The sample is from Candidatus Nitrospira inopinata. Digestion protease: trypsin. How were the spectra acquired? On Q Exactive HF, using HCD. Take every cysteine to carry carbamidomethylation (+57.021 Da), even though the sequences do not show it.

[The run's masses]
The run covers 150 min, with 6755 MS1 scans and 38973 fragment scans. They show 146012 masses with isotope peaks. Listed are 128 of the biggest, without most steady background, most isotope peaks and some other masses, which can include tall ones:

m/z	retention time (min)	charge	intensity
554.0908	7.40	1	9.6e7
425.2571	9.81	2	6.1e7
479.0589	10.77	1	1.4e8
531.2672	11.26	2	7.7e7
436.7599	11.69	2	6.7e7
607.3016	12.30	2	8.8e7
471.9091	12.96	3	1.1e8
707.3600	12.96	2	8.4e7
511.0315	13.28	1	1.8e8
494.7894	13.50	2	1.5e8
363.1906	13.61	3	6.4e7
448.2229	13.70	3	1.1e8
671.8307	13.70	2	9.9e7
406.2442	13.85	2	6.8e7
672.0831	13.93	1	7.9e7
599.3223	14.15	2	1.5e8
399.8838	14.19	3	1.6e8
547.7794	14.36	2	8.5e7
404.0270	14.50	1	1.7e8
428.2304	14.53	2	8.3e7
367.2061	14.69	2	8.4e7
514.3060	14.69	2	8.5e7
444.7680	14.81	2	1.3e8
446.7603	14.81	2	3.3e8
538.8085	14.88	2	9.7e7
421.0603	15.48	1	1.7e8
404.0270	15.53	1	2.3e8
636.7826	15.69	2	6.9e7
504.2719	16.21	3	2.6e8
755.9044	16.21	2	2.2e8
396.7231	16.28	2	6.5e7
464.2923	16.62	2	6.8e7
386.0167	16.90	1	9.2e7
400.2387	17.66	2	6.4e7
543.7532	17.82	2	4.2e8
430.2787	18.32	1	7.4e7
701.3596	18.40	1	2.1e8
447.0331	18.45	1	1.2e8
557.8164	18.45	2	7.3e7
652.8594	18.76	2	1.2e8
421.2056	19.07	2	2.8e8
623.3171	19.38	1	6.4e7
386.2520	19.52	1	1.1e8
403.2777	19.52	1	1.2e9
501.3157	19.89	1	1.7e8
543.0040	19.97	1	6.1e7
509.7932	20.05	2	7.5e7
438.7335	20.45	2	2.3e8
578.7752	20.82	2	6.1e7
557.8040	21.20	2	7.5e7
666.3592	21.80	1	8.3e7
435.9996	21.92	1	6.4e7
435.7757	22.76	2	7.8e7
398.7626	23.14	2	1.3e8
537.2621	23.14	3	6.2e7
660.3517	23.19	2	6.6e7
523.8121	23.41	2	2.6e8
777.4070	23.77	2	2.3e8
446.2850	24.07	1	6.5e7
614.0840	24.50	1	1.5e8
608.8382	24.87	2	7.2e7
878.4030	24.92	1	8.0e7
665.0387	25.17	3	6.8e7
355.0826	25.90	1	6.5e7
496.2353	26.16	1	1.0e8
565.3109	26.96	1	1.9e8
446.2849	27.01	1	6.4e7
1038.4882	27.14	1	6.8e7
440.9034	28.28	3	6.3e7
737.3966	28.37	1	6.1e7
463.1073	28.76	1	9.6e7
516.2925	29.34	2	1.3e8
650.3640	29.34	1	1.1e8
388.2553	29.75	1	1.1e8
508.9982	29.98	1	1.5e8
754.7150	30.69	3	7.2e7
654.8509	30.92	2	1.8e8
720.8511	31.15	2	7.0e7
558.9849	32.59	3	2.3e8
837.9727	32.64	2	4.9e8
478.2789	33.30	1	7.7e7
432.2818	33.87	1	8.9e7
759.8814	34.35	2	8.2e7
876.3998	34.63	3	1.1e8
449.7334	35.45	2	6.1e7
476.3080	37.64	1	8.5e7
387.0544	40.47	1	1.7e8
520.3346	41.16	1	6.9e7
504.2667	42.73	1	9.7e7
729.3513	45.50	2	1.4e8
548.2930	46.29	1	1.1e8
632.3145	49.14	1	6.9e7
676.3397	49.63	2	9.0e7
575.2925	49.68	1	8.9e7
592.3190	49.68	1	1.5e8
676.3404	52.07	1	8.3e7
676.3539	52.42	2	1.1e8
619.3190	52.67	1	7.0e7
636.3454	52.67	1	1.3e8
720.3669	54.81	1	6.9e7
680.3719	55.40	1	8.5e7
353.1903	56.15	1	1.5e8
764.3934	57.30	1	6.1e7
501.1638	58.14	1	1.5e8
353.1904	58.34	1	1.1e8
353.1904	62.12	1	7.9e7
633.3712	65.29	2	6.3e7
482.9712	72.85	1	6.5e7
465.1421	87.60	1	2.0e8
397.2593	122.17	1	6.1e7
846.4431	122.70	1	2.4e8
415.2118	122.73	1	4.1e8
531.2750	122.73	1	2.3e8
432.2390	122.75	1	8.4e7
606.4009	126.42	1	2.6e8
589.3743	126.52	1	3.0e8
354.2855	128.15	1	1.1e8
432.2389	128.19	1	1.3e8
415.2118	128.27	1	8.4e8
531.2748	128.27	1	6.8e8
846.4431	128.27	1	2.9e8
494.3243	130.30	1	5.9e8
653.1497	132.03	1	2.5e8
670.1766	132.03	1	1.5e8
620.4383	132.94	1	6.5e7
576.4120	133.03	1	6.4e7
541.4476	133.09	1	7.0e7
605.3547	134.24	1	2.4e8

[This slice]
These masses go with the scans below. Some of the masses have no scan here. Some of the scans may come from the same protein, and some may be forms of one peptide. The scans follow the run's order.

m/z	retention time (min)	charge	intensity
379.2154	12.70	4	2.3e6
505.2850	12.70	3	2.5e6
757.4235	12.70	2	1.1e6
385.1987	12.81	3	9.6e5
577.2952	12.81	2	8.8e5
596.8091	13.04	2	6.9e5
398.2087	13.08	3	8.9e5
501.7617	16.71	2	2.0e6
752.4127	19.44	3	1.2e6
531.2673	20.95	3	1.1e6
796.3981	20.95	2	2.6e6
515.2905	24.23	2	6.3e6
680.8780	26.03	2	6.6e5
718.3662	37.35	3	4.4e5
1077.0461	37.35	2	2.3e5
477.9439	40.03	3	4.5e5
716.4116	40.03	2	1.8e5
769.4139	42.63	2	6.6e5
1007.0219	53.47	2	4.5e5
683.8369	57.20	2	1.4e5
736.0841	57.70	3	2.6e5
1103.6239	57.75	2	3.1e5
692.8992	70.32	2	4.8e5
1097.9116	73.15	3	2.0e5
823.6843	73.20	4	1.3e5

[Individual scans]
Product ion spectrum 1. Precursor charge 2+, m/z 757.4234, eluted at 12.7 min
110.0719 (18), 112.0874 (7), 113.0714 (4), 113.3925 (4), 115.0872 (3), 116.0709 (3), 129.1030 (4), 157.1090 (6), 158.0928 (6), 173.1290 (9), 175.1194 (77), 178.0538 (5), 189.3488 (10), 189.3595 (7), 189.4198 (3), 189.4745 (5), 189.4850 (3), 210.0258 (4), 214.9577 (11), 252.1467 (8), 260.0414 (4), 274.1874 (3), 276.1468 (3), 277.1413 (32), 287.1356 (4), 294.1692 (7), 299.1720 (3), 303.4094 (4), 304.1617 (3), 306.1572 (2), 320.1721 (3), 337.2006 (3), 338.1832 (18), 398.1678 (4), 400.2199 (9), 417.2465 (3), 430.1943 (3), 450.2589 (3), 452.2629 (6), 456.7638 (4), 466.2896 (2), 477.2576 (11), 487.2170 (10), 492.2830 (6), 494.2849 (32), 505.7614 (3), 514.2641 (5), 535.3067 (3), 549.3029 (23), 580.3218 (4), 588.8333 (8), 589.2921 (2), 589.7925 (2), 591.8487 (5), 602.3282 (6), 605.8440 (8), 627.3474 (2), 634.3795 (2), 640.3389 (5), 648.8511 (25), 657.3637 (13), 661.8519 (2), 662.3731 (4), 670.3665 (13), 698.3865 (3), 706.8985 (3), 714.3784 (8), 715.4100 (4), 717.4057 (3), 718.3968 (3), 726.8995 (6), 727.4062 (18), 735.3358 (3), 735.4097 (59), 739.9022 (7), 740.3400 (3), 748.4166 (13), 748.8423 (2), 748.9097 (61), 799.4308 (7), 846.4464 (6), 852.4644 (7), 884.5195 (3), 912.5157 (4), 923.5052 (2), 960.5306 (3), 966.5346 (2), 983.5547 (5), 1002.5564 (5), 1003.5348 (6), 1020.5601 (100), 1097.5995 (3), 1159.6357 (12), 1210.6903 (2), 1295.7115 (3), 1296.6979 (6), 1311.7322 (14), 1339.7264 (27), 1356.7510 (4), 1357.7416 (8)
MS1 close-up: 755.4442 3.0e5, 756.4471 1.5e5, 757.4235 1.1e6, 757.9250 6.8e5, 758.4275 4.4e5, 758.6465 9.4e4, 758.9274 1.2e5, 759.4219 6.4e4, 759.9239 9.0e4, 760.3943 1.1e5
Assigned peaks: 175.12 = y(1) +R; 304.16 = y(2) +E; 417.25 = y(3) +L; 602.33 = y(5) +AN; 715.41 = y(6) +L; 852.46 = y(7) +H; 923.51 = y(8) +A; 1020.56 = y(9) +P; 588.83 = y(10)^2 +R; 657.36 = y(11)^2 +H; 706.90 = y(12)^2 +V; 338.18 = b(3) +TVH; 494.28 = b(4) +R; 662.37 = b(6) +PA; 799.43 = b(7) +H; 400.22 = b(7)^2; 912.52 = b(8) +L; 456.76 = b(8)^2; 983.55 = b(9) +A; 492.28 = b(9)^2; 1097.60 = b(10) +N; 549.30 = b(10)^2; 1210.69 = b(11) +L; 605.84 = b(11)^2; 1339.73 = b(12) +E; 670.37 = b(12)^2; 157.11 = y(1)-H2O; 158.09 = y(1)-NH3; 287.14 = y(2)-NH3; 514.26 = y(4)-NH3; 698.39 = y(6)-NH3; 1002.56 = y(9)-H2O; 1003.53 = y(9)-NH3; 1159.64 = y(10)-NH3; 580.32 = y(10)-NH3^2; 1295.71 = y(11)-H2O; 1296.70 = y(11)-NH3; 648.85 = y(11)-NH3^2; 320.17 = b(3)-H2O; 477.26 = b(4)-NH3; 966.53 = b(9)-NH3; 661.85 = b(12)-NH3^2; 173.13 = a(2); 466.29 = a(4); 634.38 = a(6); 884.52 = a(8); 1311.73 = a(12); 748.42 = parent-H2O^2; 748.91 = parent-NH3^2; 294.17 = int HR; 299.17 = int LAN; 306.16 = int PAH; 110.07 = imm. H; 112.09 = imm. R-NH3
Putative peptide: TVHRPAHLANLER (confidence 99%)

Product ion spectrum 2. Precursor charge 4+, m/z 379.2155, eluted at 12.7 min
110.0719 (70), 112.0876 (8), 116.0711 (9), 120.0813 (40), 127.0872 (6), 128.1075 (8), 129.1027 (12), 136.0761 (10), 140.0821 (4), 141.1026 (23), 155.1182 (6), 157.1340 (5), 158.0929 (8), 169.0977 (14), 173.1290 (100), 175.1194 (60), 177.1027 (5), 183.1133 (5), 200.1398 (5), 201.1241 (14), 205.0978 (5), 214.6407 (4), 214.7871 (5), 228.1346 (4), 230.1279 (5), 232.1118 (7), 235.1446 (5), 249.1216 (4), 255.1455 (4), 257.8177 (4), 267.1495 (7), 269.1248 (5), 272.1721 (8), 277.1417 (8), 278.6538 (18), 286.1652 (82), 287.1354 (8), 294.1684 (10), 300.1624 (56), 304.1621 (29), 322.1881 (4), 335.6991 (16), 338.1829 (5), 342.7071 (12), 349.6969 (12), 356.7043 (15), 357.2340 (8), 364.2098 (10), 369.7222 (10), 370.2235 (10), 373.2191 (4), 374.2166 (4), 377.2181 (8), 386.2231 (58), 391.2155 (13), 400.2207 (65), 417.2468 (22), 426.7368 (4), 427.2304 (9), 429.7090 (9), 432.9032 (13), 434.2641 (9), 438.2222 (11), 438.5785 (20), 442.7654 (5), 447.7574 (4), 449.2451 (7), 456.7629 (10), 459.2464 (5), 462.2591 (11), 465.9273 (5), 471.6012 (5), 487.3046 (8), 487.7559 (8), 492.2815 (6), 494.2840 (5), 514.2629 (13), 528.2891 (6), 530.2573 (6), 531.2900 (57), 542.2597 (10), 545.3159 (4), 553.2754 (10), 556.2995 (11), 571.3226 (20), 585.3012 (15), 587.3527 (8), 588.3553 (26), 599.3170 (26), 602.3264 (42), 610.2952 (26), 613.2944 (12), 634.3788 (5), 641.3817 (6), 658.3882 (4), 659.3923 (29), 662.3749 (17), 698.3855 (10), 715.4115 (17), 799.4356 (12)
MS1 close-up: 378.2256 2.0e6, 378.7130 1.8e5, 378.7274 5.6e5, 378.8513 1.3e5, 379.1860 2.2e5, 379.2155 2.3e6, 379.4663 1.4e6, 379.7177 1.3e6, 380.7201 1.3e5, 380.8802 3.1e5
Same neutral mass as scan 1, at another charge and at about the same time. Recurring here: scan 1's b(7)^2, b(8)^2, b(9)^2, y(1), y(2), y(3), y(5) and y(6).
Assigned peaks: 175.12 = y(1) +R; 304.16 = y(2) +E; 417.25 = y(3) +L; 531.29 = y(4) +N; 602.33 = y(5) +A; 715.41 = y(6) +L; 426.74 = y(7)^2 +H; 462.26 = y(8)^2 +A; 438.58 = y(11)^3 +HRP; 471.60 = y(12)^3 +V; 201.12 = b(2) +TV; 338.18 = b(3) +H; 494.28 = b(4) +R; 662.37 = b(6) +PA; 799.44 = b(7) +H; 400.22 = b(7)^2; 267.15 = b(7)^3; 456.76 = b(8)^2 +L; 492.28 = b(9)^2 +A; 158.09 = y(1)-NH3; 287.14 = y(2)-NH3; 514.26 = y(4)-NH3; 585.30 = y(5)-NH3; 698.39 = y(6)-NH3; 349.70 = y(6)-NH3^2; 183.11 = b(2)-H2O; 391.22 = b(7)-H2O^2; 447.76 = b(8)-H2O^2; 173.13 = a(2); 634.38 = a(6); 141.10 = int PA-CO; 169.10 = int PA; 200.14 = int NL-CO; 228.13 = int NL; 294.17 = int HR; 322.19 = int AHL; 110.07 = imm. H; 112.09 = imm. R-NH3
Putative peptide: TVHRPAHLANLER (confidence 99%)

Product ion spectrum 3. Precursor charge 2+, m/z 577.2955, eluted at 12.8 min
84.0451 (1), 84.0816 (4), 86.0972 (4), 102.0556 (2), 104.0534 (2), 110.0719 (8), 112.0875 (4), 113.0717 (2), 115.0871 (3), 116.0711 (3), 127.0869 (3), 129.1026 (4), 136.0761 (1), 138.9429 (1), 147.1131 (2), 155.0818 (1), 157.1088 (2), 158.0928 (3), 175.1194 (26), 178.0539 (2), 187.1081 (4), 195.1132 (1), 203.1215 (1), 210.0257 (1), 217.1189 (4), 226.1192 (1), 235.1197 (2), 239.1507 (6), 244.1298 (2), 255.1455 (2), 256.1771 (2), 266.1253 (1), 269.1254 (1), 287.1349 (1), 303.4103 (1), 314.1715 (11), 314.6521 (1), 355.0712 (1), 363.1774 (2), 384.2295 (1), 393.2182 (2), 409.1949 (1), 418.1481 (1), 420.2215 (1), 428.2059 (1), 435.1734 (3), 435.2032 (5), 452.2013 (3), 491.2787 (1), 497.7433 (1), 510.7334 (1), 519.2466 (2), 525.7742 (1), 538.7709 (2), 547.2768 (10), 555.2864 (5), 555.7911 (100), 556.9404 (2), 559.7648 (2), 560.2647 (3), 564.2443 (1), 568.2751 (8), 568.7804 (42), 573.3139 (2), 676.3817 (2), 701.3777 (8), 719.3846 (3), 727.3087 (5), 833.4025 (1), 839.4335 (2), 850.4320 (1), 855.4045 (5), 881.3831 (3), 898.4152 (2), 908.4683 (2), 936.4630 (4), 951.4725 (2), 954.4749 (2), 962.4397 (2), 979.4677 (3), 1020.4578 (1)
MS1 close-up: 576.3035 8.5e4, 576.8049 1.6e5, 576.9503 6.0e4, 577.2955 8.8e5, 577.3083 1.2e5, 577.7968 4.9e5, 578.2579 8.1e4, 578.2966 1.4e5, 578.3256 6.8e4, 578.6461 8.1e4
Assigned peaks: 175.12 = y(1) +R; 435.20 = y(3) +ME; 564.24 = y(4) +E; 727.31 = y(5) +Y; 898.42 = y(6) +K(carb); 256.18 = b(2) +VR; 719.38 = b(5) +K(carb)YE; 850.43 = b(6) +M; 979.47 = b(7) +E; 157.11 = y(1)-H2O; 158.09 = y(1)-NH3; 287.13 = y(2)-NH3; 881.38 = y(6)-NH3; 519.25 = y(7)-NH3^2; 239.15 = b(2)-NH3; 573.31 = b(4)-NH3; 701.38 = b(5)-H2O; 833.40 = b(6)-NH3; 962.44 = b(7)-NH3; 951.47 = a(7); 568.78 = parent-NH3^2; 84.05 = imm. E-H2O; 102.06 = imm. E; 104.05 = imm. M; 112.09 = imm. R-NH3; 136.08 = imm. Y
Putative peptide: VRK(carb)YEMER (confidence 90%)

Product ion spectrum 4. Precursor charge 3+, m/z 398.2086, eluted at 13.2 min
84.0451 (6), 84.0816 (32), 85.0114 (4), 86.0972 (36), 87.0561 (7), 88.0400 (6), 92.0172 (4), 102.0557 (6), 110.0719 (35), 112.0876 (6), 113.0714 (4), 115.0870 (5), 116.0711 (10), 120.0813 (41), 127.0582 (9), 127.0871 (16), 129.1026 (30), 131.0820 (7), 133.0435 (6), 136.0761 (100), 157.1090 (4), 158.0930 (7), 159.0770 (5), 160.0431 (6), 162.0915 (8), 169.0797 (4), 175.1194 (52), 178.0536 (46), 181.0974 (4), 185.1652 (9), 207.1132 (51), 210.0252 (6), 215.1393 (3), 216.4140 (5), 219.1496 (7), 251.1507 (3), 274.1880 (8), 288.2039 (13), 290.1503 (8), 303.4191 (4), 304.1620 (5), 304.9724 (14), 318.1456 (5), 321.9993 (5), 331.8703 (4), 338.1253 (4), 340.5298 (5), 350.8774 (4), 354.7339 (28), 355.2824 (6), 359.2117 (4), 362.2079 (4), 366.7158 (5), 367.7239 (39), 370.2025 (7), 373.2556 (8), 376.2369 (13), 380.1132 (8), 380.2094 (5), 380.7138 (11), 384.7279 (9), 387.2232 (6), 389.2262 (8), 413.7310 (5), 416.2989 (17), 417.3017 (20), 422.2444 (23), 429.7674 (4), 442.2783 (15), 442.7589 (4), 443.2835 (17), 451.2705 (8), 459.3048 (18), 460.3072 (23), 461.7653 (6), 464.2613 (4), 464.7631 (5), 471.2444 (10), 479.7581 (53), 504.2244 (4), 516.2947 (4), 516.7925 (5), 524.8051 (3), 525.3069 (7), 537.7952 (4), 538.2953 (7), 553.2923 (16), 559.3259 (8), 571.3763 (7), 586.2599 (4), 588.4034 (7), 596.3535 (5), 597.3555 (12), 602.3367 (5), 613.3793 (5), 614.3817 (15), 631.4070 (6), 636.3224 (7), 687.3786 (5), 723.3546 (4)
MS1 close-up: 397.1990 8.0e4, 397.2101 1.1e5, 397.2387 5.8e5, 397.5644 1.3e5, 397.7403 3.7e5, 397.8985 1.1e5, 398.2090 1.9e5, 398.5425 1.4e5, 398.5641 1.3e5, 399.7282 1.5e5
Assigned peaks: 175.12 = y(1) +R; 274.19 = y(2) +V; 373.26 = y(3) +V; 559.33 = y(5) +GE; 687.38 = y(6) +Q; 422.24 = y(7)^2 +R; 479.76 = y(8)^2 +D; 553.29 = y(9)^2 +F; 157.11 = y(1)-H2O; 158.09 = y(1)-NH3; 413.73 = y(7)-NH3^2; 471.24 = y(8)-NH3^2; 207.11 = a(2); 84.05 = imm. E-H2O; 88.04 = imm. D; 102.06 = imm. E; 112.09 = imm. R-NH3; 120.08 = imm. F
Putative peptide: SFDRQGEVVR (confidence 99%)

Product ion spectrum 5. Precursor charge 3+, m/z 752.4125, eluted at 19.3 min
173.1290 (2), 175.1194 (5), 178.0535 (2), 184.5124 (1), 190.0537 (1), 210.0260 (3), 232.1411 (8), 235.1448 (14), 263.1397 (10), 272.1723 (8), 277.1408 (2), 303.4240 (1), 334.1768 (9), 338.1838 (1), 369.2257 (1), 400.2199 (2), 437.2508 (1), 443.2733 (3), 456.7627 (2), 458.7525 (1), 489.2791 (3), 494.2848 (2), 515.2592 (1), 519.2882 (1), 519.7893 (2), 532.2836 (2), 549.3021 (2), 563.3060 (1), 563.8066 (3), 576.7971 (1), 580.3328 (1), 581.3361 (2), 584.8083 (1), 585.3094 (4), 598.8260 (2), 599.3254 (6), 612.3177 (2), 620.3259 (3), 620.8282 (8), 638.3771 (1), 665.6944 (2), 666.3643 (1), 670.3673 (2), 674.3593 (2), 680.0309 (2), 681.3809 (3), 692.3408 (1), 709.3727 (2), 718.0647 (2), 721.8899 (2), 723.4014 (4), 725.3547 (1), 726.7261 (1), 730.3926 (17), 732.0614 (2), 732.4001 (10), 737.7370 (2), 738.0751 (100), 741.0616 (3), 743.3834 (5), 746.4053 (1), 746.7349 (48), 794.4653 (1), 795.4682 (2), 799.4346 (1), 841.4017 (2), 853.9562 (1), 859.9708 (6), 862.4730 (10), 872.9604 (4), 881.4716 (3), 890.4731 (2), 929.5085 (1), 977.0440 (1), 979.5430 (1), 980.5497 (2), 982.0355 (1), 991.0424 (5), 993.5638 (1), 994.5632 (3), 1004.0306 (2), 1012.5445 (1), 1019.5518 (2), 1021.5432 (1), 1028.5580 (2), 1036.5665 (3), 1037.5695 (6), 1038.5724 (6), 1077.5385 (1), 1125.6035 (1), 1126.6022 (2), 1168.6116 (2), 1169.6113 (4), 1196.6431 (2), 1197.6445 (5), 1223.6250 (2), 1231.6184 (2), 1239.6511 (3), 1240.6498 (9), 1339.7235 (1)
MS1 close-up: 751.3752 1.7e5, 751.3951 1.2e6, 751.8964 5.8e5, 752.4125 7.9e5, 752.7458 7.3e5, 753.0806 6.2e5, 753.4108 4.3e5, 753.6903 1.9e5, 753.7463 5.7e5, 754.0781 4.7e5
Compared with scan 2, the neutral mass is about 741.38 Da heavier. Shared peaks include that scan's b(3), b(4), b(7), b(7)^2, b(8)^2 and y(1).
Assigned peaks: 175.12 = y(1) +R; 232.14 = y(2) +G; 532.28 = y(4) +K(carb)E; 458.75 = y(7)^2 +RLD; 881.47 = y(15)^2; 338.18 = b(3) +TVH; 494.28 = b(4) +R; 799.43 = b(7) +PAH; 400.22 = b(7)^2; 456.76 = b(8)^2 +L; 549.30 = b(10)^2 +AN; 1339.72 = b(12) +LE; 670.37 = b(12)^2; 862.47 = b(15)^2 +RLD; 1012.54 = b(17)^2 +K(carb)E; 515.26 = y(4)-NH3; 872.96 = y(15)-NH3^2; 853.96 = b(15)-NH3^2; 1004.03 = b(17)-NH3^2; 173.13 = a(2); 746.41 = parent-H2O^3; 746.73 = parent-NH3^3
Putative peptide: TVHRPAHLANLERLDK(carb)EGR (confidence 70%)

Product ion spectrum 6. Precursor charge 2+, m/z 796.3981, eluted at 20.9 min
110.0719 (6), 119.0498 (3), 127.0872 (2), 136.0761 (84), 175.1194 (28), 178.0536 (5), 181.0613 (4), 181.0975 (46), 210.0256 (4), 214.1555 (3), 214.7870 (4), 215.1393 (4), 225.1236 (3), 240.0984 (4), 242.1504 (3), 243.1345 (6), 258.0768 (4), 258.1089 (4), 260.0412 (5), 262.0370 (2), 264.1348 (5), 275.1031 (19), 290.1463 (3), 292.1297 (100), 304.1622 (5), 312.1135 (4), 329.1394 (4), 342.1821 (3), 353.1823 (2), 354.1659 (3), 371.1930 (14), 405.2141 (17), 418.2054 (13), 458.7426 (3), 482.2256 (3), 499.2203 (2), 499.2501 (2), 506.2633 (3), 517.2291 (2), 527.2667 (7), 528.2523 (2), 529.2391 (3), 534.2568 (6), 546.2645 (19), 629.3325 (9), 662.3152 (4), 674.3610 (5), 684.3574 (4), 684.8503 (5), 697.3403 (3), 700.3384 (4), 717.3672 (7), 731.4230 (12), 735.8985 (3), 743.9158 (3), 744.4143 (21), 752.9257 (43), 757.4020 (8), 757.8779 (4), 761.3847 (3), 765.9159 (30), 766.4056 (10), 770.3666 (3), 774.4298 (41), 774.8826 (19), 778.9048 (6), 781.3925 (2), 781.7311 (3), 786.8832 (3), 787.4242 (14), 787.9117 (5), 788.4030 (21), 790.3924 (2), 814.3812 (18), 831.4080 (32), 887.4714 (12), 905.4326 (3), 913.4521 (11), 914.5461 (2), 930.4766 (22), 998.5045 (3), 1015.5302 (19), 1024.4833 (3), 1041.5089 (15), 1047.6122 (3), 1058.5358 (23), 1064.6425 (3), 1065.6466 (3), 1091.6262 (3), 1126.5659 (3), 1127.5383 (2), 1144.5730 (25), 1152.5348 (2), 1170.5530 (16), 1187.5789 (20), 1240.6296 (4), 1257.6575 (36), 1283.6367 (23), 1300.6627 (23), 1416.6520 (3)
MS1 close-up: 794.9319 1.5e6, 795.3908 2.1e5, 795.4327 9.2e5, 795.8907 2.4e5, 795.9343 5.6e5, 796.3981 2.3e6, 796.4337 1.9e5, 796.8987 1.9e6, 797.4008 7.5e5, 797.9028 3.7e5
Assigned peaks: 175.12 = y(1) +R; 304.16 = y(2) +E; 418.21 = y(3) +N; 546.26 = y(4) +Q; 717.37 = y(5) +K(carb); 831.41 = y(6) +N; 930.48 = y(7) +V; 1058.54 = y(8) +Q; 1187.58 = y(9) +E; 1300.66 = y(10) +L; 292.13 = b(2) +YQ; 405.21 = b(3) +L; 534.26 = b(4) +E; 662.32 = b(5) +Q; 761.38 = b(6) +V; 528.25 = y(4)-H2O; 529.24 = y(4)-NH3; 700.34 = y(5)-NH3; 814.38 = y(6)-NH3; 913.45 = y(7)-NH3; 1041.51 = y(8)-NH3; 1170.55 = y(9)-NH3; 1283.64 = y(10)-NH3; 275.10 = b(2)-NH3; 517.23 = b(4)-NH3; 264.13 = a(2); 506.26 = a(4); 214.16 = int QL-CO; 215.14 = int LE-CO; 225.12 = int LE-H2O; 240.10 = int EQ-H2O; 242.15 = int QL; 243.13 = int LE; 258.11 = int EQ; 353.18 = int QLE-H2O; 371.19 = int QLE; 499.25 = int QLEQ; 136.08 = imm. Y
Putative peptide: YQLEQVNK(carb)QNER (confidence 90%)

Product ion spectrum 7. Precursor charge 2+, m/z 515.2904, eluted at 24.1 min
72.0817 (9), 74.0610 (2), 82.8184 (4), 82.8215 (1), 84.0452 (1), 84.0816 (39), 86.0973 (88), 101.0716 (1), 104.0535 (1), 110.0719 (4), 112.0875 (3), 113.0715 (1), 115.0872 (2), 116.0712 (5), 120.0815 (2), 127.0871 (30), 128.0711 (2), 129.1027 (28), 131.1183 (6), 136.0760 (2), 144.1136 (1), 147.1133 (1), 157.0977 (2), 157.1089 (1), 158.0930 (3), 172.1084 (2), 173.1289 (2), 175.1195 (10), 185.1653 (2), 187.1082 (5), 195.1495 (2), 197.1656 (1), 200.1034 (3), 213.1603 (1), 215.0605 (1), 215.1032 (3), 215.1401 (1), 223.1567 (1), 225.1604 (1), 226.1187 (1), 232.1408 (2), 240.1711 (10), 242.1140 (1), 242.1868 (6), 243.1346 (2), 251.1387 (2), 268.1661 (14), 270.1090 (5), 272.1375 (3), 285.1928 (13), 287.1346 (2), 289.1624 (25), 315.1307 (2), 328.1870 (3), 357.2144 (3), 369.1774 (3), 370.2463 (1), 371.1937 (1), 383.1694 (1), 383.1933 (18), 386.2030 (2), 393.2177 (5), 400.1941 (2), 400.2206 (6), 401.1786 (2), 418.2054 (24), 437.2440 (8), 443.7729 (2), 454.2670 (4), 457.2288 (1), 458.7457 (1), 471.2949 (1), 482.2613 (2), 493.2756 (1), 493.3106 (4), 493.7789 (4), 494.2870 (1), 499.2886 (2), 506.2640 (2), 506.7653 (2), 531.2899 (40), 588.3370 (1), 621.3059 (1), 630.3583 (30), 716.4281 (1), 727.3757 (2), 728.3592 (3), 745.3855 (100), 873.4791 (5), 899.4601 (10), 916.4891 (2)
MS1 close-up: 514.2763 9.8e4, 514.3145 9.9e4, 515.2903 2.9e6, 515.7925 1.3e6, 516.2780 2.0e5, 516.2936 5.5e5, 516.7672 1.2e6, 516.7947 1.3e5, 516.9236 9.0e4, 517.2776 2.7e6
Assigned peaks: 175.12 = y(1) +R; 232.14 = y(2) +G; 289.16 = y(3) +G; 418.21 = y(4) +E; 531.29 = y(5) +L; 630.36 = y(6) +V; 745.39 = y(7) +D; 916.49 = y(8) +K(carb); 458.75 = y(8)^2; 285.19 = b(2) +LK(carb); 400.22 = b(3) +D; 499.29 = b(4) +V; 157.11 = y(1)-H2O; 158.09 = y(1)-NH3; 272.14 = y(3)-NH3; 400.19 = y(4)-H2O; 401.18 = y(4)-NH3; 727.38 = y(7)-H2O; 728.36 = y(7)-NH3; 899.46 = y(8)-NH3; 268.17 = b(2)-NH3; 383.19 = b(3)-NH3; 482.26 = b(4)-NH3; 471.29 = a(4); 185.17 = int VL-CO; 187.11 = int DV-CO; 213.16 = int VL; 215.10 = int DV; 215.14 = int LE-CO; 243.13 = int LE; 287.13 = int K(carb)D; 328.19 = int DVL; 386.20 = int K(carb)DV; 457.23 = int DVLE; 72.08 = imm. V; 84.05 = imm. E-H2O; 86.10 = imm. L/I; 112.09 = imm. R-NH3
Putative peptide: LK(carb)DVLEGGR (confidence 70%); alternatively (carb)-LKDVLEGGR (confidence 15%)
The peaks do not settle the modification site.

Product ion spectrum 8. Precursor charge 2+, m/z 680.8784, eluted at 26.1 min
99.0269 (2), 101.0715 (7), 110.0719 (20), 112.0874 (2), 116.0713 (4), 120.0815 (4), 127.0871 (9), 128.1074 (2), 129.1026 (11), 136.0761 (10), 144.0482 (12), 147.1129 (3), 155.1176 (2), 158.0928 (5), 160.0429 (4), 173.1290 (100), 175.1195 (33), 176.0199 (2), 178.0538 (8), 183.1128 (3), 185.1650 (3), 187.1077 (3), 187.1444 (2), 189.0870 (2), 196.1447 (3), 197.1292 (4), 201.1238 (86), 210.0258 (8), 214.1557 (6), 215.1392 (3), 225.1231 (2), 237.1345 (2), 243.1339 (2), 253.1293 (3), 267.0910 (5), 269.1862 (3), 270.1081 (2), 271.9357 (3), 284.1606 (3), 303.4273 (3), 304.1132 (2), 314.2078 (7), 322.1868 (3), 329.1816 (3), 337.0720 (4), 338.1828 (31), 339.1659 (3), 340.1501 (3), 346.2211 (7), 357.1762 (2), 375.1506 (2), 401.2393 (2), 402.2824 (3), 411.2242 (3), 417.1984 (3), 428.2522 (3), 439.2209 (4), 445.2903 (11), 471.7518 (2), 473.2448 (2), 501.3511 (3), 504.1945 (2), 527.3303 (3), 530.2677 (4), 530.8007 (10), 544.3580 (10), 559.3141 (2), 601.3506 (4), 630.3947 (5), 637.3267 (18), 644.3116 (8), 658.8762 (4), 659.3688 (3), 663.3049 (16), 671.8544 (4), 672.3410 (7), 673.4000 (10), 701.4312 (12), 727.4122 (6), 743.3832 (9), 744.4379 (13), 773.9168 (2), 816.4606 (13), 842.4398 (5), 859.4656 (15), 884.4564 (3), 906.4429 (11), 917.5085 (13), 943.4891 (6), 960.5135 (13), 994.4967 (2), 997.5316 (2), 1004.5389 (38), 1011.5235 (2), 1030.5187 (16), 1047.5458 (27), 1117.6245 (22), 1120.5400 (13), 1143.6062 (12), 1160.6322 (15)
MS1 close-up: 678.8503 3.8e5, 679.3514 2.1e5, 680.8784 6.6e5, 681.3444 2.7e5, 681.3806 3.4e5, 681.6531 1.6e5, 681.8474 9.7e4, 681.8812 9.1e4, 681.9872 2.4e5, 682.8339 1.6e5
Assigned peaks: 175.12 = y(1) +R; 346.22 = y(2) +K(carb); 445.29 = y(3) +V; 544.36 = y(4) +V; 673.40 = y(5) +E; 744.44 = y(6) +A; 859.47 = y(7) +D; 960.51 = y(8) +T; 1047.55 = y(9) +S; 1160.63 = y(10) +I; 201.12 = b(2) +TV; 314.21 = b(3) +I; 401.24 = b(4) +S; 158.09 = y(1)-NH3; 527.33 = y(4)-NH3; 727.41 = y(6)-NH3; 842.44 = y(7)-NH3; 943.49 = y(8)-NH3; 471.75 = y(8)-H2O^2; 1030.52 = y(9)-NH3; 1143.61 = y(10)-NH3; 183.11 = b(2)-H2O; 997.53 = b(10)-H2O; 173.13 = a(2); 189.09 = int ST; 304.11 = int STD; 375.15 = int STDA; 417.20 = int ISTD; 112.09 = imm. R-NH3
Putative peptide: TVISTDAEVVK(carb)R (confidence 90%)

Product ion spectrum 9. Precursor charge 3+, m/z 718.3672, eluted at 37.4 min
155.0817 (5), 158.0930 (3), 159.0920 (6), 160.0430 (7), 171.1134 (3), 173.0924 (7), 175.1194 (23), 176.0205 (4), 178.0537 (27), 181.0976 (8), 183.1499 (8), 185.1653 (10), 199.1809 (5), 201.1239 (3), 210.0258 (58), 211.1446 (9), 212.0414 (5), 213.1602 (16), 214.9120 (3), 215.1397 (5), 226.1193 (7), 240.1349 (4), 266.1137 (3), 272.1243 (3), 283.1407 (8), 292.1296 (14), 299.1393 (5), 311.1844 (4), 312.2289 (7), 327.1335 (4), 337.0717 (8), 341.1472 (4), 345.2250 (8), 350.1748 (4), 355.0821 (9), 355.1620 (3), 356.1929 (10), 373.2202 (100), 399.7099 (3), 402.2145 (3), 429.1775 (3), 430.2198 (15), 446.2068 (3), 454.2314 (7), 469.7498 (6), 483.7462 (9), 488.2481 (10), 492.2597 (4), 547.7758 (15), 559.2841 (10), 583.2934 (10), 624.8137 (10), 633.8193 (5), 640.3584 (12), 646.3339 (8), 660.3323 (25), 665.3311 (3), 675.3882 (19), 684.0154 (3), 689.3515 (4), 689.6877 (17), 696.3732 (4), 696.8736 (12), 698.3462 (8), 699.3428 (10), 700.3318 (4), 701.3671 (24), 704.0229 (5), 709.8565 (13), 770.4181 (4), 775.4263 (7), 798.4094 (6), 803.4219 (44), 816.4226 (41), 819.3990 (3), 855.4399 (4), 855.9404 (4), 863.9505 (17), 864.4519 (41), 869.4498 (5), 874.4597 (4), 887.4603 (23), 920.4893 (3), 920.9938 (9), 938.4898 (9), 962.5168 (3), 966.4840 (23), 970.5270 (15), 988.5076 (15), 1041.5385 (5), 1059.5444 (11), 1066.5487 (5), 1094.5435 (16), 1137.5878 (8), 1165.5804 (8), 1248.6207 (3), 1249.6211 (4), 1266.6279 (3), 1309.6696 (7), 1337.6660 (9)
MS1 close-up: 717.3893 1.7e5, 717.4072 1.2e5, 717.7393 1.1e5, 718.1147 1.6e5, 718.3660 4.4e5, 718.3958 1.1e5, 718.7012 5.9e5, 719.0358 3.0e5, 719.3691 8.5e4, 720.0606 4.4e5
Assigned peaks: 175.12 = y(1) +R; 373.22 = y(3) +PT; 488.25 = y(4) +D; 559.28 = y(5) +A; 660.33 = y(6) +T; 816.42 = y(8) +VG; 887.46 = y(9) +A; 988.51 = y(10) +T; 1059.54 = y(11) +A; 689.35 = y(18)^3; 430.22 = b(3) +SWR; 640.36 = b(5) +PL; 803.42 = b(6) +Y; 402.21 = b(6)^2; 966.48 = b(7) +Y; 483.75 = b(7)^2; 1094.54 = b(8) +Q; 547.78 = b(8)^2; 1165.58 = b(9) +A; 583.29 = b(9)^2; 1266.63 = b(10) +T; 633.82 = b(10)^2; 1337.67 = b(11) +A; 158.09 = y(1)-NH3; 356.19 = y(3)-NH3; 699.34 = y(7)-H2O; 700.33 = y(7)-NH3; 350.17 = y(7)-H2O^2; 798.41 = y(8)-H2O; 399.71 = y(8)-H2O^2; 869.45 = y(9)-H2O; 1041.54 = y(11)-H2O; 1248.62 = b(10)-H2O; 624.81 = b(10)-H2O^2; 775.43 = a(6); 938.49 = a(7); 1066.55 = a(8); 1137.59 = a(9); 1309.67 = a(11); 155.08 = int AT-H2O; 171.11 = int AV; 173.09 = int AT; 183.15 = int PL-CO; 211.14 = int PL; 292.13 = int YQ; 299.14 = int YY-CO; 327.13 = int YY; 665.33 = int PLYYQ; 159.09 = imm. W; 1249.62 = b(10)-H2O+i
Putative peptide: SWRPLYYQATAVGTADPTR (confidence 99%)

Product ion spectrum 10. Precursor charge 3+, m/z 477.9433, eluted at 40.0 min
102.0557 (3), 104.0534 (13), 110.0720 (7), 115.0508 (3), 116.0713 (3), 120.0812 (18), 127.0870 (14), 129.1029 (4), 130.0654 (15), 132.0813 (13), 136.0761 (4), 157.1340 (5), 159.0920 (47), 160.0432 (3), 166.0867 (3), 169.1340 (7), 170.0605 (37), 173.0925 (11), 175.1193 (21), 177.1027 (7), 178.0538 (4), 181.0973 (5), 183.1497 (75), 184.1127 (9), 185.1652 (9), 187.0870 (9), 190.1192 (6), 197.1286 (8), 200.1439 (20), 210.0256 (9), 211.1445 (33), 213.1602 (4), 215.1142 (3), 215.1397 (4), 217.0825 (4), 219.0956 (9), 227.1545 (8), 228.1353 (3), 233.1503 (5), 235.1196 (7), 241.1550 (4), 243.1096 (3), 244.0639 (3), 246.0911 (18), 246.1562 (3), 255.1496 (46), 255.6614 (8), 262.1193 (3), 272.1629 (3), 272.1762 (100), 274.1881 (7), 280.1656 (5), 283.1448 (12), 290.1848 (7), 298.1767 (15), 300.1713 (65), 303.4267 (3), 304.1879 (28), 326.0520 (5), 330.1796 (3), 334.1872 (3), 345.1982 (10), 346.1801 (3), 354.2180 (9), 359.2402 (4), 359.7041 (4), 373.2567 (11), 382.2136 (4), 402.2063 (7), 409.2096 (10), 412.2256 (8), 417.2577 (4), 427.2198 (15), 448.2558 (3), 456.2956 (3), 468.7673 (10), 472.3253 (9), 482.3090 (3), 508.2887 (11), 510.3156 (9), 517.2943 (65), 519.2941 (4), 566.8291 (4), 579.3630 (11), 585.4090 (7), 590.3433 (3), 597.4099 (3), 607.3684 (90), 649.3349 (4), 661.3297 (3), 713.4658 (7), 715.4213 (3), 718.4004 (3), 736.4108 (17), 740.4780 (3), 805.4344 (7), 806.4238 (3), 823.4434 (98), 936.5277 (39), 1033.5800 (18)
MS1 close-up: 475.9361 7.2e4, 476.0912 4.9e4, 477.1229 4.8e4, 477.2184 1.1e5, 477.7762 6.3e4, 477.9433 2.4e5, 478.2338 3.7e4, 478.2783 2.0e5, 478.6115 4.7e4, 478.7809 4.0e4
Assigned peaks: 175.12 = y(1) +R; 274.19 = y(2) +V; 373.26 = y(3) +V; 510.32 = y(4) +H; 255.66 = y(4)^2; 607.37 = y(5) +P; 304.19 = y(5)^2; 736.41 = y(6) +E; 823.44 = y(7) +S; 412.23 = y(7)^2; 936.53 = y(8) +L; 468.77 = y(8)^2; 1033.58 = y(9) +P; 517.29 = y(9)^2; 345.20 = y(9)^3; 566.83 = y(10)^2 +V; 300.17 = b(2) +WL; 590.34 = y(5)-NH3; 718.40 = y(6)-H2O; 359.70 = y(6)-H2O^2; 805.43 = y(7)-H2O; 806.42 = y(7)-NH3; 508.29 = y(9)-H2O^2; 272.18 = a(2); 169.13 = int VP-CO; 183.15 = int PL-CO; 185.17 = int LV-CO; 197.13 = int VP; 211.14 = int PL; 213.16 = int LV; 217.08 = int SE; 235.12 = int PH; 280.17 = int PLS-H2O; 298.18 = int PLS; 334.19 = int PHV; 427.22 = int PLSE; 661.33 = int PLSEPH; 102.06 = imm. E; 110.07 = imm. H; 159.09 = imm. W
Putative peptide: WLVPLSEPHVVR (confidence 99%)

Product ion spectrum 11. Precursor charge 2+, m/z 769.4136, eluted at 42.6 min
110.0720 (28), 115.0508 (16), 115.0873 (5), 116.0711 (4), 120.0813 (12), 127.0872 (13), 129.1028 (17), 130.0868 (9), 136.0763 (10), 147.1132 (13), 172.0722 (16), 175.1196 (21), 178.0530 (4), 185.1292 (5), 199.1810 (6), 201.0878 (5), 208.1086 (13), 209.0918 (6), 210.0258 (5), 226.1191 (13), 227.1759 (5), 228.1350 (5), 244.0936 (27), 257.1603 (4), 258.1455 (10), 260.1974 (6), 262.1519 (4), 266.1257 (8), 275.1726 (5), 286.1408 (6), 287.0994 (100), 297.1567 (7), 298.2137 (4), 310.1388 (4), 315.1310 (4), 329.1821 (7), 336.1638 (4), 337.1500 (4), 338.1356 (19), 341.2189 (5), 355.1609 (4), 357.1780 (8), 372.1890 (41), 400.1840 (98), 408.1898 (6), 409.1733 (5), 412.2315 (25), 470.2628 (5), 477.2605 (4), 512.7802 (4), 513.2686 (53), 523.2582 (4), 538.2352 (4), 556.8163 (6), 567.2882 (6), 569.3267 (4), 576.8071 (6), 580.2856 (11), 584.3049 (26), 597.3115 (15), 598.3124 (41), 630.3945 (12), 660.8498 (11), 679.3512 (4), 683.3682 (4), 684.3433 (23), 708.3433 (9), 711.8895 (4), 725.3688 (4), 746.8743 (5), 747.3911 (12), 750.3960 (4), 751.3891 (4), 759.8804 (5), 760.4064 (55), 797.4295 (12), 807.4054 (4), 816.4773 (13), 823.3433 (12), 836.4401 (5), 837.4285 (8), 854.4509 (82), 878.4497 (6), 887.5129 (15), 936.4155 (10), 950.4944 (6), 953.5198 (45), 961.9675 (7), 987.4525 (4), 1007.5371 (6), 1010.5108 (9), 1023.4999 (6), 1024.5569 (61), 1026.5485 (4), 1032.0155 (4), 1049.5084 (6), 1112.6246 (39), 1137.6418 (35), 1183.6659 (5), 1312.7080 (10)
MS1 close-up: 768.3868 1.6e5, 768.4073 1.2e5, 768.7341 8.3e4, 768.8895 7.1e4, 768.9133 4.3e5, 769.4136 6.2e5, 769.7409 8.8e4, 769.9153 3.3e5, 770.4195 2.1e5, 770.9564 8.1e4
Assigned peaks: 175.12 = y(1) +R; 262.15 = y(2) +S; 630.39 = y(6); 816.48 = y(7) +W; 887.51 = y(8) +A; 1112.62 = y(10) +PQ; 556.82 = y(10)^2; 1183.67 = y(11) +A; 1312.71 = y(12) +E; 226.12 = b(2) +QP; 355.16 = b(3) +E; 523.26 = b(5) +AP; 208.11 = b(2)-H2O; 209.09 = b(2)-NH3; 337.15 = b(3)-H2O; 338.14 = b(3)-NH3; 408.19 = b(4)-H2O; 409.17 = b(4)-NH3; 760.41 = parent-H2O^2
Putative peptide: QPEAPQAWGLVVSR (confidence 99%)

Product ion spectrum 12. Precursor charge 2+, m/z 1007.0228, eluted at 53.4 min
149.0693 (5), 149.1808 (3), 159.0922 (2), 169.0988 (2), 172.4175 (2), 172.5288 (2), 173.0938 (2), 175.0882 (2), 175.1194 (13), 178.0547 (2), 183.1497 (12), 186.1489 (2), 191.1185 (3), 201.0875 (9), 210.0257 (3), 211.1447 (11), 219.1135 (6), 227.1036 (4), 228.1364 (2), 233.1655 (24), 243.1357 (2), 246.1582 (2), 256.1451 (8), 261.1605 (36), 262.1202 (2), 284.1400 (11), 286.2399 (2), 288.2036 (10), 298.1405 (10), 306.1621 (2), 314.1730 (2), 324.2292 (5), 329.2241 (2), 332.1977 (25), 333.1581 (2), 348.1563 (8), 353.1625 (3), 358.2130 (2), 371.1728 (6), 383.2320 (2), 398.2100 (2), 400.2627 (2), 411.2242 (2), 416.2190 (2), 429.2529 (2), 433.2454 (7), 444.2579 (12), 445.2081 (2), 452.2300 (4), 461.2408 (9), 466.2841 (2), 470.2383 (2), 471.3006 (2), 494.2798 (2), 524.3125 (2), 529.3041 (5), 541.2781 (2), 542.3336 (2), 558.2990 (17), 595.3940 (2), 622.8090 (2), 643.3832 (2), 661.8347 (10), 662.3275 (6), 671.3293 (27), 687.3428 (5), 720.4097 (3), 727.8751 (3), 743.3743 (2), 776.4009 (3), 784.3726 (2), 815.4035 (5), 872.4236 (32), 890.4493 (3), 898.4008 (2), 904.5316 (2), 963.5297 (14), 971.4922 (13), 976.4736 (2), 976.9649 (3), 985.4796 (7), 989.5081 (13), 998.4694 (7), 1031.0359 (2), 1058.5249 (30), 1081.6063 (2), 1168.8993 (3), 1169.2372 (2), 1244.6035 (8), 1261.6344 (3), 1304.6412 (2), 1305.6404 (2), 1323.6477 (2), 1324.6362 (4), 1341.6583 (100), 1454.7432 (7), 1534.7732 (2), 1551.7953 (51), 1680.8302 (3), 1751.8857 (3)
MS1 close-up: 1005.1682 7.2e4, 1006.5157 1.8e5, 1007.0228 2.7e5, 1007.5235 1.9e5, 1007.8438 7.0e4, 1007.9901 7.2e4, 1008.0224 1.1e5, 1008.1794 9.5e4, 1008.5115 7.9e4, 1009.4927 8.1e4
Assigned peaks: 175.12 = y(1) +R; 246.16 = y(2) +A; 444.26 = y(4) +PT; 687.34 = y(6) +EN; 815.40 = y(7) +Q; 872.42 = y(8) +G; 971.49 = y(9) +V; 1058.52 = y(10) +S; 1244.60 = y(11) +W; 622.81 = y(11)^2; 1341.66 = y(12) +P; 671.33 = y(12)^2; 727.88 = y(13)^2 +L; 1551.80 = y(14) +P; 776.40 = y(14)^2; 1680.83 = y(15) +E; 1751.89 = y(16) +A; 261.16 = b(2) +LF; 332.20 = b(3) +A; 461.24 = b(4) +E; 558.30 = b(5) +P; 1454.74 = b(13); 541.28 = y(5)-NH3; 1323.65 = y(12)-H2O; 1324.64 = y(12)-NH3; 662.33 = y(12)-H2O^2; 1534.77 = y(14)-NH3; 233.17 = a(2); 433.25 = a(4); 173.09 = int TA; 183.15 = int PL-CO; 191.12 = int FA-CO; 201.09 = int AE; 211.14 = int PL; 219.11 = int FA; 227.10 = int EP; 256.15 = int PW-CO; 284.14 = int PW; 298.14 = int AEP; 348.16 = int FAE; 353.16 = int PWS-H2O; 371.17 = int PWS; 411.22 = int AEPL; 445.21 = int FAEP; 470.24 = int PWSV; 494.28 = int PLPW; 159.09 = imm. W
Putative peptide: LFAEPLPWSVGQENPTAR isolated at M+1 (confidence 99%)

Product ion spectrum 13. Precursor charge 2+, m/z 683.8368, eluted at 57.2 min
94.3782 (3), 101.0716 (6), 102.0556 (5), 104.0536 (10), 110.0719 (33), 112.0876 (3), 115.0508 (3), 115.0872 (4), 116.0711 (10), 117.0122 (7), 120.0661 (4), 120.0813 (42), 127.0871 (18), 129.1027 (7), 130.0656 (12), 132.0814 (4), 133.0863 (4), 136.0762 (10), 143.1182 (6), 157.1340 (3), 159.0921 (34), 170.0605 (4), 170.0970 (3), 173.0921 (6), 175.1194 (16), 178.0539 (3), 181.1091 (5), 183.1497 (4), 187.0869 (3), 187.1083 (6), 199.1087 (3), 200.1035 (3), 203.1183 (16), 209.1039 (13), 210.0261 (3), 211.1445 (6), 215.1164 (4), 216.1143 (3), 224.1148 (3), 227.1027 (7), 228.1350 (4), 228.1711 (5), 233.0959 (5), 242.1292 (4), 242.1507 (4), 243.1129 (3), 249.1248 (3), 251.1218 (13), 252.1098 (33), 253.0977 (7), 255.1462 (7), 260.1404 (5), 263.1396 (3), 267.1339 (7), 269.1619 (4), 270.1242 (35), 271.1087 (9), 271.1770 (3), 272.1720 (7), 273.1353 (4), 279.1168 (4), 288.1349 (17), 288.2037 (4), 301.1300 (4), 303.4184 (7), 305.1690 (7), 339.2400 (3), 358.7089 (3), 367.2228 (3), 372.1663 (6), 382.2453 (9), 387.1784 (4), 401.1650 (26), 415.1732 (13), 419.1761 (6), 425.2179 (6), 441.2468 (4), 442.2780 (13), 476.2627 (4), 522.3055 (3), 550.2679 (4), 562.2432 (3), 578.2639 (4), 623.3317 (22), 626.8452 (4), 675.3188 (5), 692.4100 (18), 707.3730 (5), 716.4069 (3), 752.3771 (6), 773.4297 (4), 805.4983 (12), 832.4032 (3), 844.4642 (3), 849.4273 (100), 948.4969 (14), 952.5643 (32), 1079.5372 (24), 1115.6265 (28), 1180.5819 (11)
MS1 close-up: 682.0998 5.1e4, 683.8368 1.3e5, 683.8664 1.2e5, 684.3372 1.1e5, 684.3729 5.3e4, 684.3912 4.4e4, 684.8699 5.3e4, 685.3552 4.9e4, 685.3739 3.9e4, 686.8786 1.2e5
Assigned peaks: 175.12 = y(1) +R; 272.17 = y(2) +P; 476.26 = y(4) +GF; 623.33 = y(5) +F; 752.38 = y(6) +E; 849.43 = y(7) +P; 425.22 = y(7)^2; 948.50 = y(8) +V; 1079.54 = y(9) +M; 1180.58 = y(10) +T; 288.13 = b(2) +WT; 419.18 = b(3) +M; 255.15 = y(2)-NH3; 832.40 = y(7)-NH3; 270.12 = b(2)-H2O; 401.17 = b(3)-H2O; 260.14 = a(2); 675.32 = parent-NH3^2; 199.11 = int PE-CO; 227.10 = int PE; 233.10 = int TM; 578.26 = int PEFGF; 102.06 = imm. E; 104.05 = imm. M; 112.09 = imm. R-NH3; 120.08 = imm. F; 159.09 = imm. W
Putative peptide: WTMVPEFGFPR (confidence 99%)

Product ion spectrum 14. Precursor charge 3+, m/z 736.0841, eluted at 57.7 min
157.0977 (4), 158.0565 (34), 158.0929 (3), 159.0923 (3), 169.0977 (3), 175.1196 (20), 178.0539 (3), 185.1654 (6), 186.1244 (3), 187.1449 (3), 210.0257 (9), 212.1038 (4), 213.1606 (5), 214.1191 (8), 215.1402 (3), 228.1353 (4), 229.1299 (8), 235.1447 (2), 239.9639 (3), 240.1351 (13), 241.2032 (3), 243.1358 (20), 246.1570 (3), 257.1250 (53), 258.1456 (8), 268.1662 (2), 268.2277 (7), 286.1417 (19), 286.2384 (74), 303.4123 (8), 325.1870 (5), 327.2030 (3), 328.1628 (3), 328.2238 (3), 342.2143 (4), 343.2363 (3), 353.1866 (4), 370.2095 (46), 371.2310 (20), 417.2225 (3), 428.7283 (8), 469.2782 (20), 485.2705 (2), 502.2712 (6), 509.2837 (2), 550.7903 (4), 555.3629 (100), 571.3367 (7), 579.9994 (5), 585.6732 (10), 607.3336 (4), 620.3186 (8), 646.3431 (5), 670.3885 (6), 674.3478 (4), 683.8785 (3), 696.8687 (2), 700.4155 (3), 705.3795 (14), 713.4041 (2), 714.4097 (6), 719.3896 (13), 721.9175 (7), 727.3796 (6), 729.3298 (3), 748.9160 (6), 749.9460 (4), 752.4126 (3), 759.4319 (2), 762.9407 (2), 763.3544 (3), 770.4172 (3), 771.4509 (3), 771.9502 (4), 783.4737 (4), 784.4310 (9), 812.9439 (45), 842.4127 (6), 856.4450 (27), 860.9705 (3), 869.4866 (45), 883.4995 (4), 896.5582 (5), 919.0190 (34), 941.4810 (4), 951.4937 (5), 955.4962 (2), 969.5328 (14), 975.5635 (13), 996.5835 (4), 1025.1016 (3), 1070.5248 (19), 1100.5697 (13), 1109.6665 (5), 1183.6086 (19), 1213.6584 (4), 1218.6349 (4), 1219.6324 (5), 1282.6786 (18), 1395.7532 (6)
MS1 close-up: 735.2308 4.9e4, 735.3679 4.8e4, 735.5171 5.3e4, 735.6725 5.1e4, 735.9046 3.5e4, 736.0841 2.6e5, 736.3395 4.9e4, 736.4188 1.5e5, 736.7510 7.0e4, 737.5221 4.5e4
Assigned peaks: 175.12 = y(1) +R; 555.36 = y(5); 670.39 = y(6) +D; 783.47 = y(7) +I; 896.56 = y(8) +L; 748.92 = y(13)^2; 784.43 = y(14)^2 +A; 812.94 = y(15)^2 +G; 869.49 = y(16)^2 +I; 919.02 = y(17)^2 +V; 975.56 = y(18)^2 +I; 1025.10 = y(19)^2 +V; 158.06 = b(1) +(carb)-N; 257.13 = b(2) +V; 370.21 = b(3) +I; 469.28 = b(4) +V; 158.09 = y(1)-NH3; 860.97 = y(16)-NH3^2; 353.19 = b(3)-NH3; 229.13 = a(2); 342.21 = a(3); 169.10 = int PA; 185.17 = int VI-CO; 213.16 = int VI; 268.17 = int PAV
Putative peptide: (carb)-NVIVIGASNRQDLIDPAVLR (confidence 90%)

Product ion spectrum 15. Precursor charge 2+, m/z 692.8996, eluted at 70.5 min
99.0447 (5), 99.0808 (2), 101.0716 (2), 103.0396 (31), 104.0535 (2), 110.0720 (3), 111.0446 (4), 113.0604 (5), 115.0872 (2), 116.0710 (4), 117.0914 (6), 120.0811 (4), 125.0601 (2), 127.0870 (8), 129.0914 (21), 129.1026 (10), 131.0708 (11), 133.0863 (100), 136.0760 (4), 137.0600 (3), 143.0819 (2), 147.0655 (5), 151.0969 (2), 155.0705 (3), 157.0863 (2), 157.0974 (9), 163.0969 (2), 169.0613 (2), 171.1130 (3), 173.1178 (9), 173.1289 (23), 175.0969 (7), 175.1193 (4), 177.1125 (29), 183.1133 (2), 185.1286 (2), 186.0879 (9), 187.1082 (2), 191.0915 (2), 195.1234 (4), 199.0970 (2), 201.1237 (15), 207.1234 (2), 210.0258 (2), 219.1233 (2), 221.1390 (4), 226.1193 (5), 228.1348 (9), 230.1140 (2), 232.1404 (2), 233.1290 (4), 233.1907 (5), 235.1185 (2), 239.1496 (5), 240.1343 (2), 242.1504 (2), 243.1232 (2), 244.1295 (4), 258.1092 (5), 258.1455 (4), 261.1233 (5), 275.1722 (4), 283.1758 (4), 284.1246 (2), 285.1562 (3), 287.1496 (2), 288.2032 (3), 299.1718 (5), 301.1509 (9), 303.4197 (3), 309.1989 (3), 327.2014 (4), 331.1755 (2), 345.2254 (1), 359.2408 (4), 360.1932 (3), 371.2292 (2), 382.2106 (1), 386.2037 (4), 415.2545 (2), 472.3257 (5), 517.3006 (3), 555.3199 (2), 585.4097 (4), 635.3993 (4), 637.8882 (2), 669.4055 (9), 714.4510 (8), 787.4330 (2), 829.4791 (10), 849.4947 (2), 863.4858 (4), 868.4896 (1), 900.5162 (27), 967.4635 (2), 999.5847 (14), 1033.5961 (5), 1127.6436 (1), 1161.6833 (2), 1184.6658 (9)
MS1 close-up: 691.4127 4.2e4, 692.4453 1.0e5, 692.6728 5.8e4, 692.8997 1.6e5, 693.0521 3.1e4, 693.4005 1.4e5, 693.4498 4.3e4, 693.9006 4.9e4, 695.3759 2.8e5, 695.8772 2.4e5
Assigned peaks: 288.20 = y(2) +RL; 359.24 = y(3) +A; 472.33 = y(4) +L; 585.41 = y(5) +I; 714.45 = y(6) +E; 829.48 = y(7) +D; 900.52 = y(8) +A; 999.58 = y(9) +V; 1127.64 = y(10) +Q; 1184.67 = y(11) +G; 201.12 = b(2) +SL; 258.15 = b(3) +G; 386.20 = b(4) +Q; 555.32 = y(10)-H2O^2; 183.11 = b(2)-H2O; 240.13 = b(3)-H2O; 173.13 = a(2); 285.16 = int GQV; 299.17 = int LGQ; 101.07 = imm. Q
Putative peptide: SLGQVADEILARL (confidence 90%)

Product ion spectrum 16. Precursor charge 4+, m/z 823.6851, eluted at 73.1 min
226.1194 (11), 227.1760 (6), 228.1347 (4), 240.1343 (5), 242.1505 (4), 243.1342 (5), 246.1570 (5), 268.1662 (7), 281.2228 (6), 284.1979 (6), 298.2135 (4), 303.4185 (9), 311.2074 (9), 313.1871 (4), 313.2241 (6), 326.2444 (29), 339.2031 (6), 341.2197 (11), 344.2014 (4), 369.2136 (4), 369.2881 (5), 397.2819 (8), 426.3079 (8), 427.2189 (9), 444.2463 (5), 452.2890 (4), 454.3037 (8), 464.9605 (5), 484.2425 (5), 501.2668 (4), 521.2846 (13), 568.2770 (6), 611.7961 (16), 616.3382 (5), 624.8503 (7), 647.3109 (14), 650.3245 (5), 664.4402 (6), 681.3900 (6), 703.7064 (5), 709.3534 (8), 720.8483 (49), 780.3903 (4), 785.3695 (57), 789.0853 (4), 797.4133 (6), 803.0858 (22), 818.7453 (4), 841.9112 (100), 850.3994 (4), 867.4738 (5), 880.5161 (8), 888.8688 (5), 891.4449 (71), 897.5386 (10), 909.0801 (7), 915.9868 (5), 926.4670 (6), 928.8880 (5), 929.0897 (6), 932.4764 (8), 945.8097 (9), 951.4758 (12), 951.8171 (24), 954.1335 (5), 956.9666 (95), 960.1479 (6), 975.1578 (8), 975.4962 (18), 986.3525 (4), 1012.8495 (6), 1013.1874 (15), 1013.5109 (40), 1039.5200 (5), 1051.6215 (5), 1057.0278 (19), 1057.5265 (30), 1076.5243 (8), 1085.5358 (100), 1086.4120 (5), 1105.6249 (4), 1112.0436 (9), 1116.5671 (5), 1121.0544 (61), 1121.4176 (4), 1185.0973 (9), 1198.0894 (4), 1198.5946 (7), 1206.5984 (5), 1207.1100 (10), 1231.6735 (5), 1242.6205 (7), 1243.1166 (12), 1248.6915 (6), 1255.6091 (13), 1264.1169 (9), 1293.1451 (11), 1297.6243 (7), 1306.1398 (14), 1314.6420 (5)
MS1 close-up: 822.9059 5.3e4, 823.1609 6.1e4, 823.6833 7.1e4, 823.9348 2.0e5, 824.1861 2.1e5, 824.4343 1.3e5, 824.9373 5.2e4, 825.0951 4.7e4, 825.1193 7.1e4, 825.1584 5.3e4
Assigned peaks: 246.16 = y(2) +AR; 521.28 = y(4) +QF; 650.32 = y(5) +E; 850.40 = y(7) +EA; 568.28 = y(9)^2 +RE; 611.80 = y(10)^2 +S; 647.31 = y(11)^2 +A; 720.85 = y(12)^2 +F; 785.37 = y(13)^2 +E; 841.91 = y(14)^2 +L; 891.44 = y(15)^2 +V; 956.97 = y(16)^2 +M; 1013.51 = y(17)^2 +L; 1057.03 = y(18)^2 +S; 1085.54 = y(19)^2 +G; 1121.05 = y(20)^2 +A; 1206.60 = y(21)^2 +K(carb); 1264.12 = y(22)^2 +D; 1314.64 = y(23)^2 +T; 326.24 = b(3) +VLL; 397.28 = b(4) +A; 454.30 = b(5) +G; 664.44 = b(7) +PL; 880.52 = b(9) +TD; 1051.62 = b(10) +K(carb); 1076.52 = y(19)-H2O^2; 1112.04 = y(20)-H2O^2; 1198.09 = y(21)-NH3^2; 1255.61 = y(22)-NH3^2; 1306.14 = y(23)-NH3^2; 1105.62 = b(11)-NH3; 1248.69 = b(13)-H2O; 624.85 = b(13)-H2O^2; 681.39 = b(14)-H2O^2; 369.29 = a(4); 426.31 = a(5); 226.12 = int AGP; 227.18 = int LL; 242.15 = int LAG; 243.13 = int LE; 268.17 = int GPL; 298.21 = int LLA; 339.20 = int LAGP; 344.20 = int LMV; 369.21 = int GPLT; 427.22 = int PLTD; 501.27 = int LTDK(carb); 1057.53 = y(18)^2+i; 1198.59 = y(21)-NH3^2+i; 1207.11 = y(21)^2+i
Putative peptide: VLLAGPLTDK(carb)AGSLMVLEFASREEAEQFAR (confidence 90%)

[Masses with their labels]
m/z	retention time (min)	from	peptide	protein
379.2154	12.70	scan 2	TVHRPAHLANLER	yciI
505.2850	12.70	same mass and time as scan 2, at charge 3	TVHRPAHLANLER	yciI
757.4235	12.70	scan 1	TVHRPAHLANLER	yciI
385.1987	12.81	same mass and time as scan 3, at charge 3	VRK(carb)YEMER	Uncharacterized protein (A0A0S4KUD8)
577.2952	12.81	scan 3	VRK(carb)YEMER	Uncharacterized protein (A0A0S4KUD8)
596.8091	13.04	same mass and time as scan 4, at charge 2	SFDRQGEVVR	arc
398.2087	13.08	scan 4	SFDRQGEVVR	arc
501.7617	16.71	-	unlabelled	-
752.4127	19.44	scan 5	TVHRPAHLANLERLDK(carb)EGR (uncertain)	yciI, if the peptide is right
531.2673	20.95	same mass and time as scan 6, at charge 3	YQLEQVNK(carb)QNER	arc
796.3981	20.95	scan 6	YQLEQVNK(carb)QNER	arc
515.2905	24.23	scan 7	LK(carb)DVLEGGR (site uncertain)	arc
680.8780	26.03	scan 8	TVISTDAEVVK(carb)R	aroK
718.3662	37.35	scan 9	SWRPLYYQATAVGTADPTR	Uncharacterized protein (A0A0S4KUD8)
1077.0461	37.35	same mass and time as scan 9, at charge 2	SWRPLYYQATAVGTADPTR	Uncharacterized protein (A0A0S4KUD8)
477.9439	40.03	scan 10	WLVPLSEPHVVR	Uncharacterized protein (A0A0S4KUD8)
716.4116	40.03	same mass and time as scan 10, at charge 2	WLVPLSEPHVVR	Uncharacterized protein (A0A0S4KUD8)
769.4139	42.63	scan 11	QPEAPQAWGLVVSR	Uncharacterized protein (A0A0S4KUD8)
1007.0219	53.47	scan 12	LFAEPLPWSVGQENPTAR isolated at M+1	Uncharacterized protein (A0A0S4KUD8)
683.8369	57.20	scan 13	WTMVPEFGFPR	Uncharacterized protein (A0A0S4KUD8)
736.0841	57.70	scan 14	(carb)-NVIVIGASNRQDLIDPAVLR	arc
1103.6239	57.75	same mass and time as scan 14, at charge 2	(carb)-NVIVIGASNRQDLIDPAVLR	arc
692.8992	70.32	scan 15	SLGQVADEILARL	aroK
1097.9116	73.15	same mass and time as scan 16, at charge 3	VLLAGPLTDK(carb)AGSLMVLEFASREEAEQFAR	yciI
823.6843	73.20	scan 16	VLLAGPLTDK(carb)AGSLMVLEFASREEAEQFAR	yciI

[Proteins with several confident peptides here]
- Scans 1, 2 and 16: 2 peptides of Protein YciI (yciI, A0A0S4KTU2, Candidatus Nitrospira). These scans cover residues 18-30 and 37-66 of its 92 residues. Scan 5 may belong here too.
- Scans 3, 9, 10, 11, 12 and 13: 6 peptides of Uncharacterized protein (NITINOP_1833, A0A0S4KUD8, Candidatus Nitrospira). These scans cover residues 10-27, 65-75, 84-91, 435-448, 771-782 and 942-960 of its 1094 residues.
- Scans 4, 6, 7 and 14: 4 peptides of Proteasome-associated ATPase (arc, A0A0S4KVR7, Candidatus Nitrospira). These scans cover residues 65-76, 158-176 and 391-410 of its 589 residues.
- Scans 8 and 15: 2 peptides of Shikimate kinase (aroK, A0A0S4KT11, Candidatus Nitrospira). These scans cover residues 27-38 and 154-166 of its 166 residues.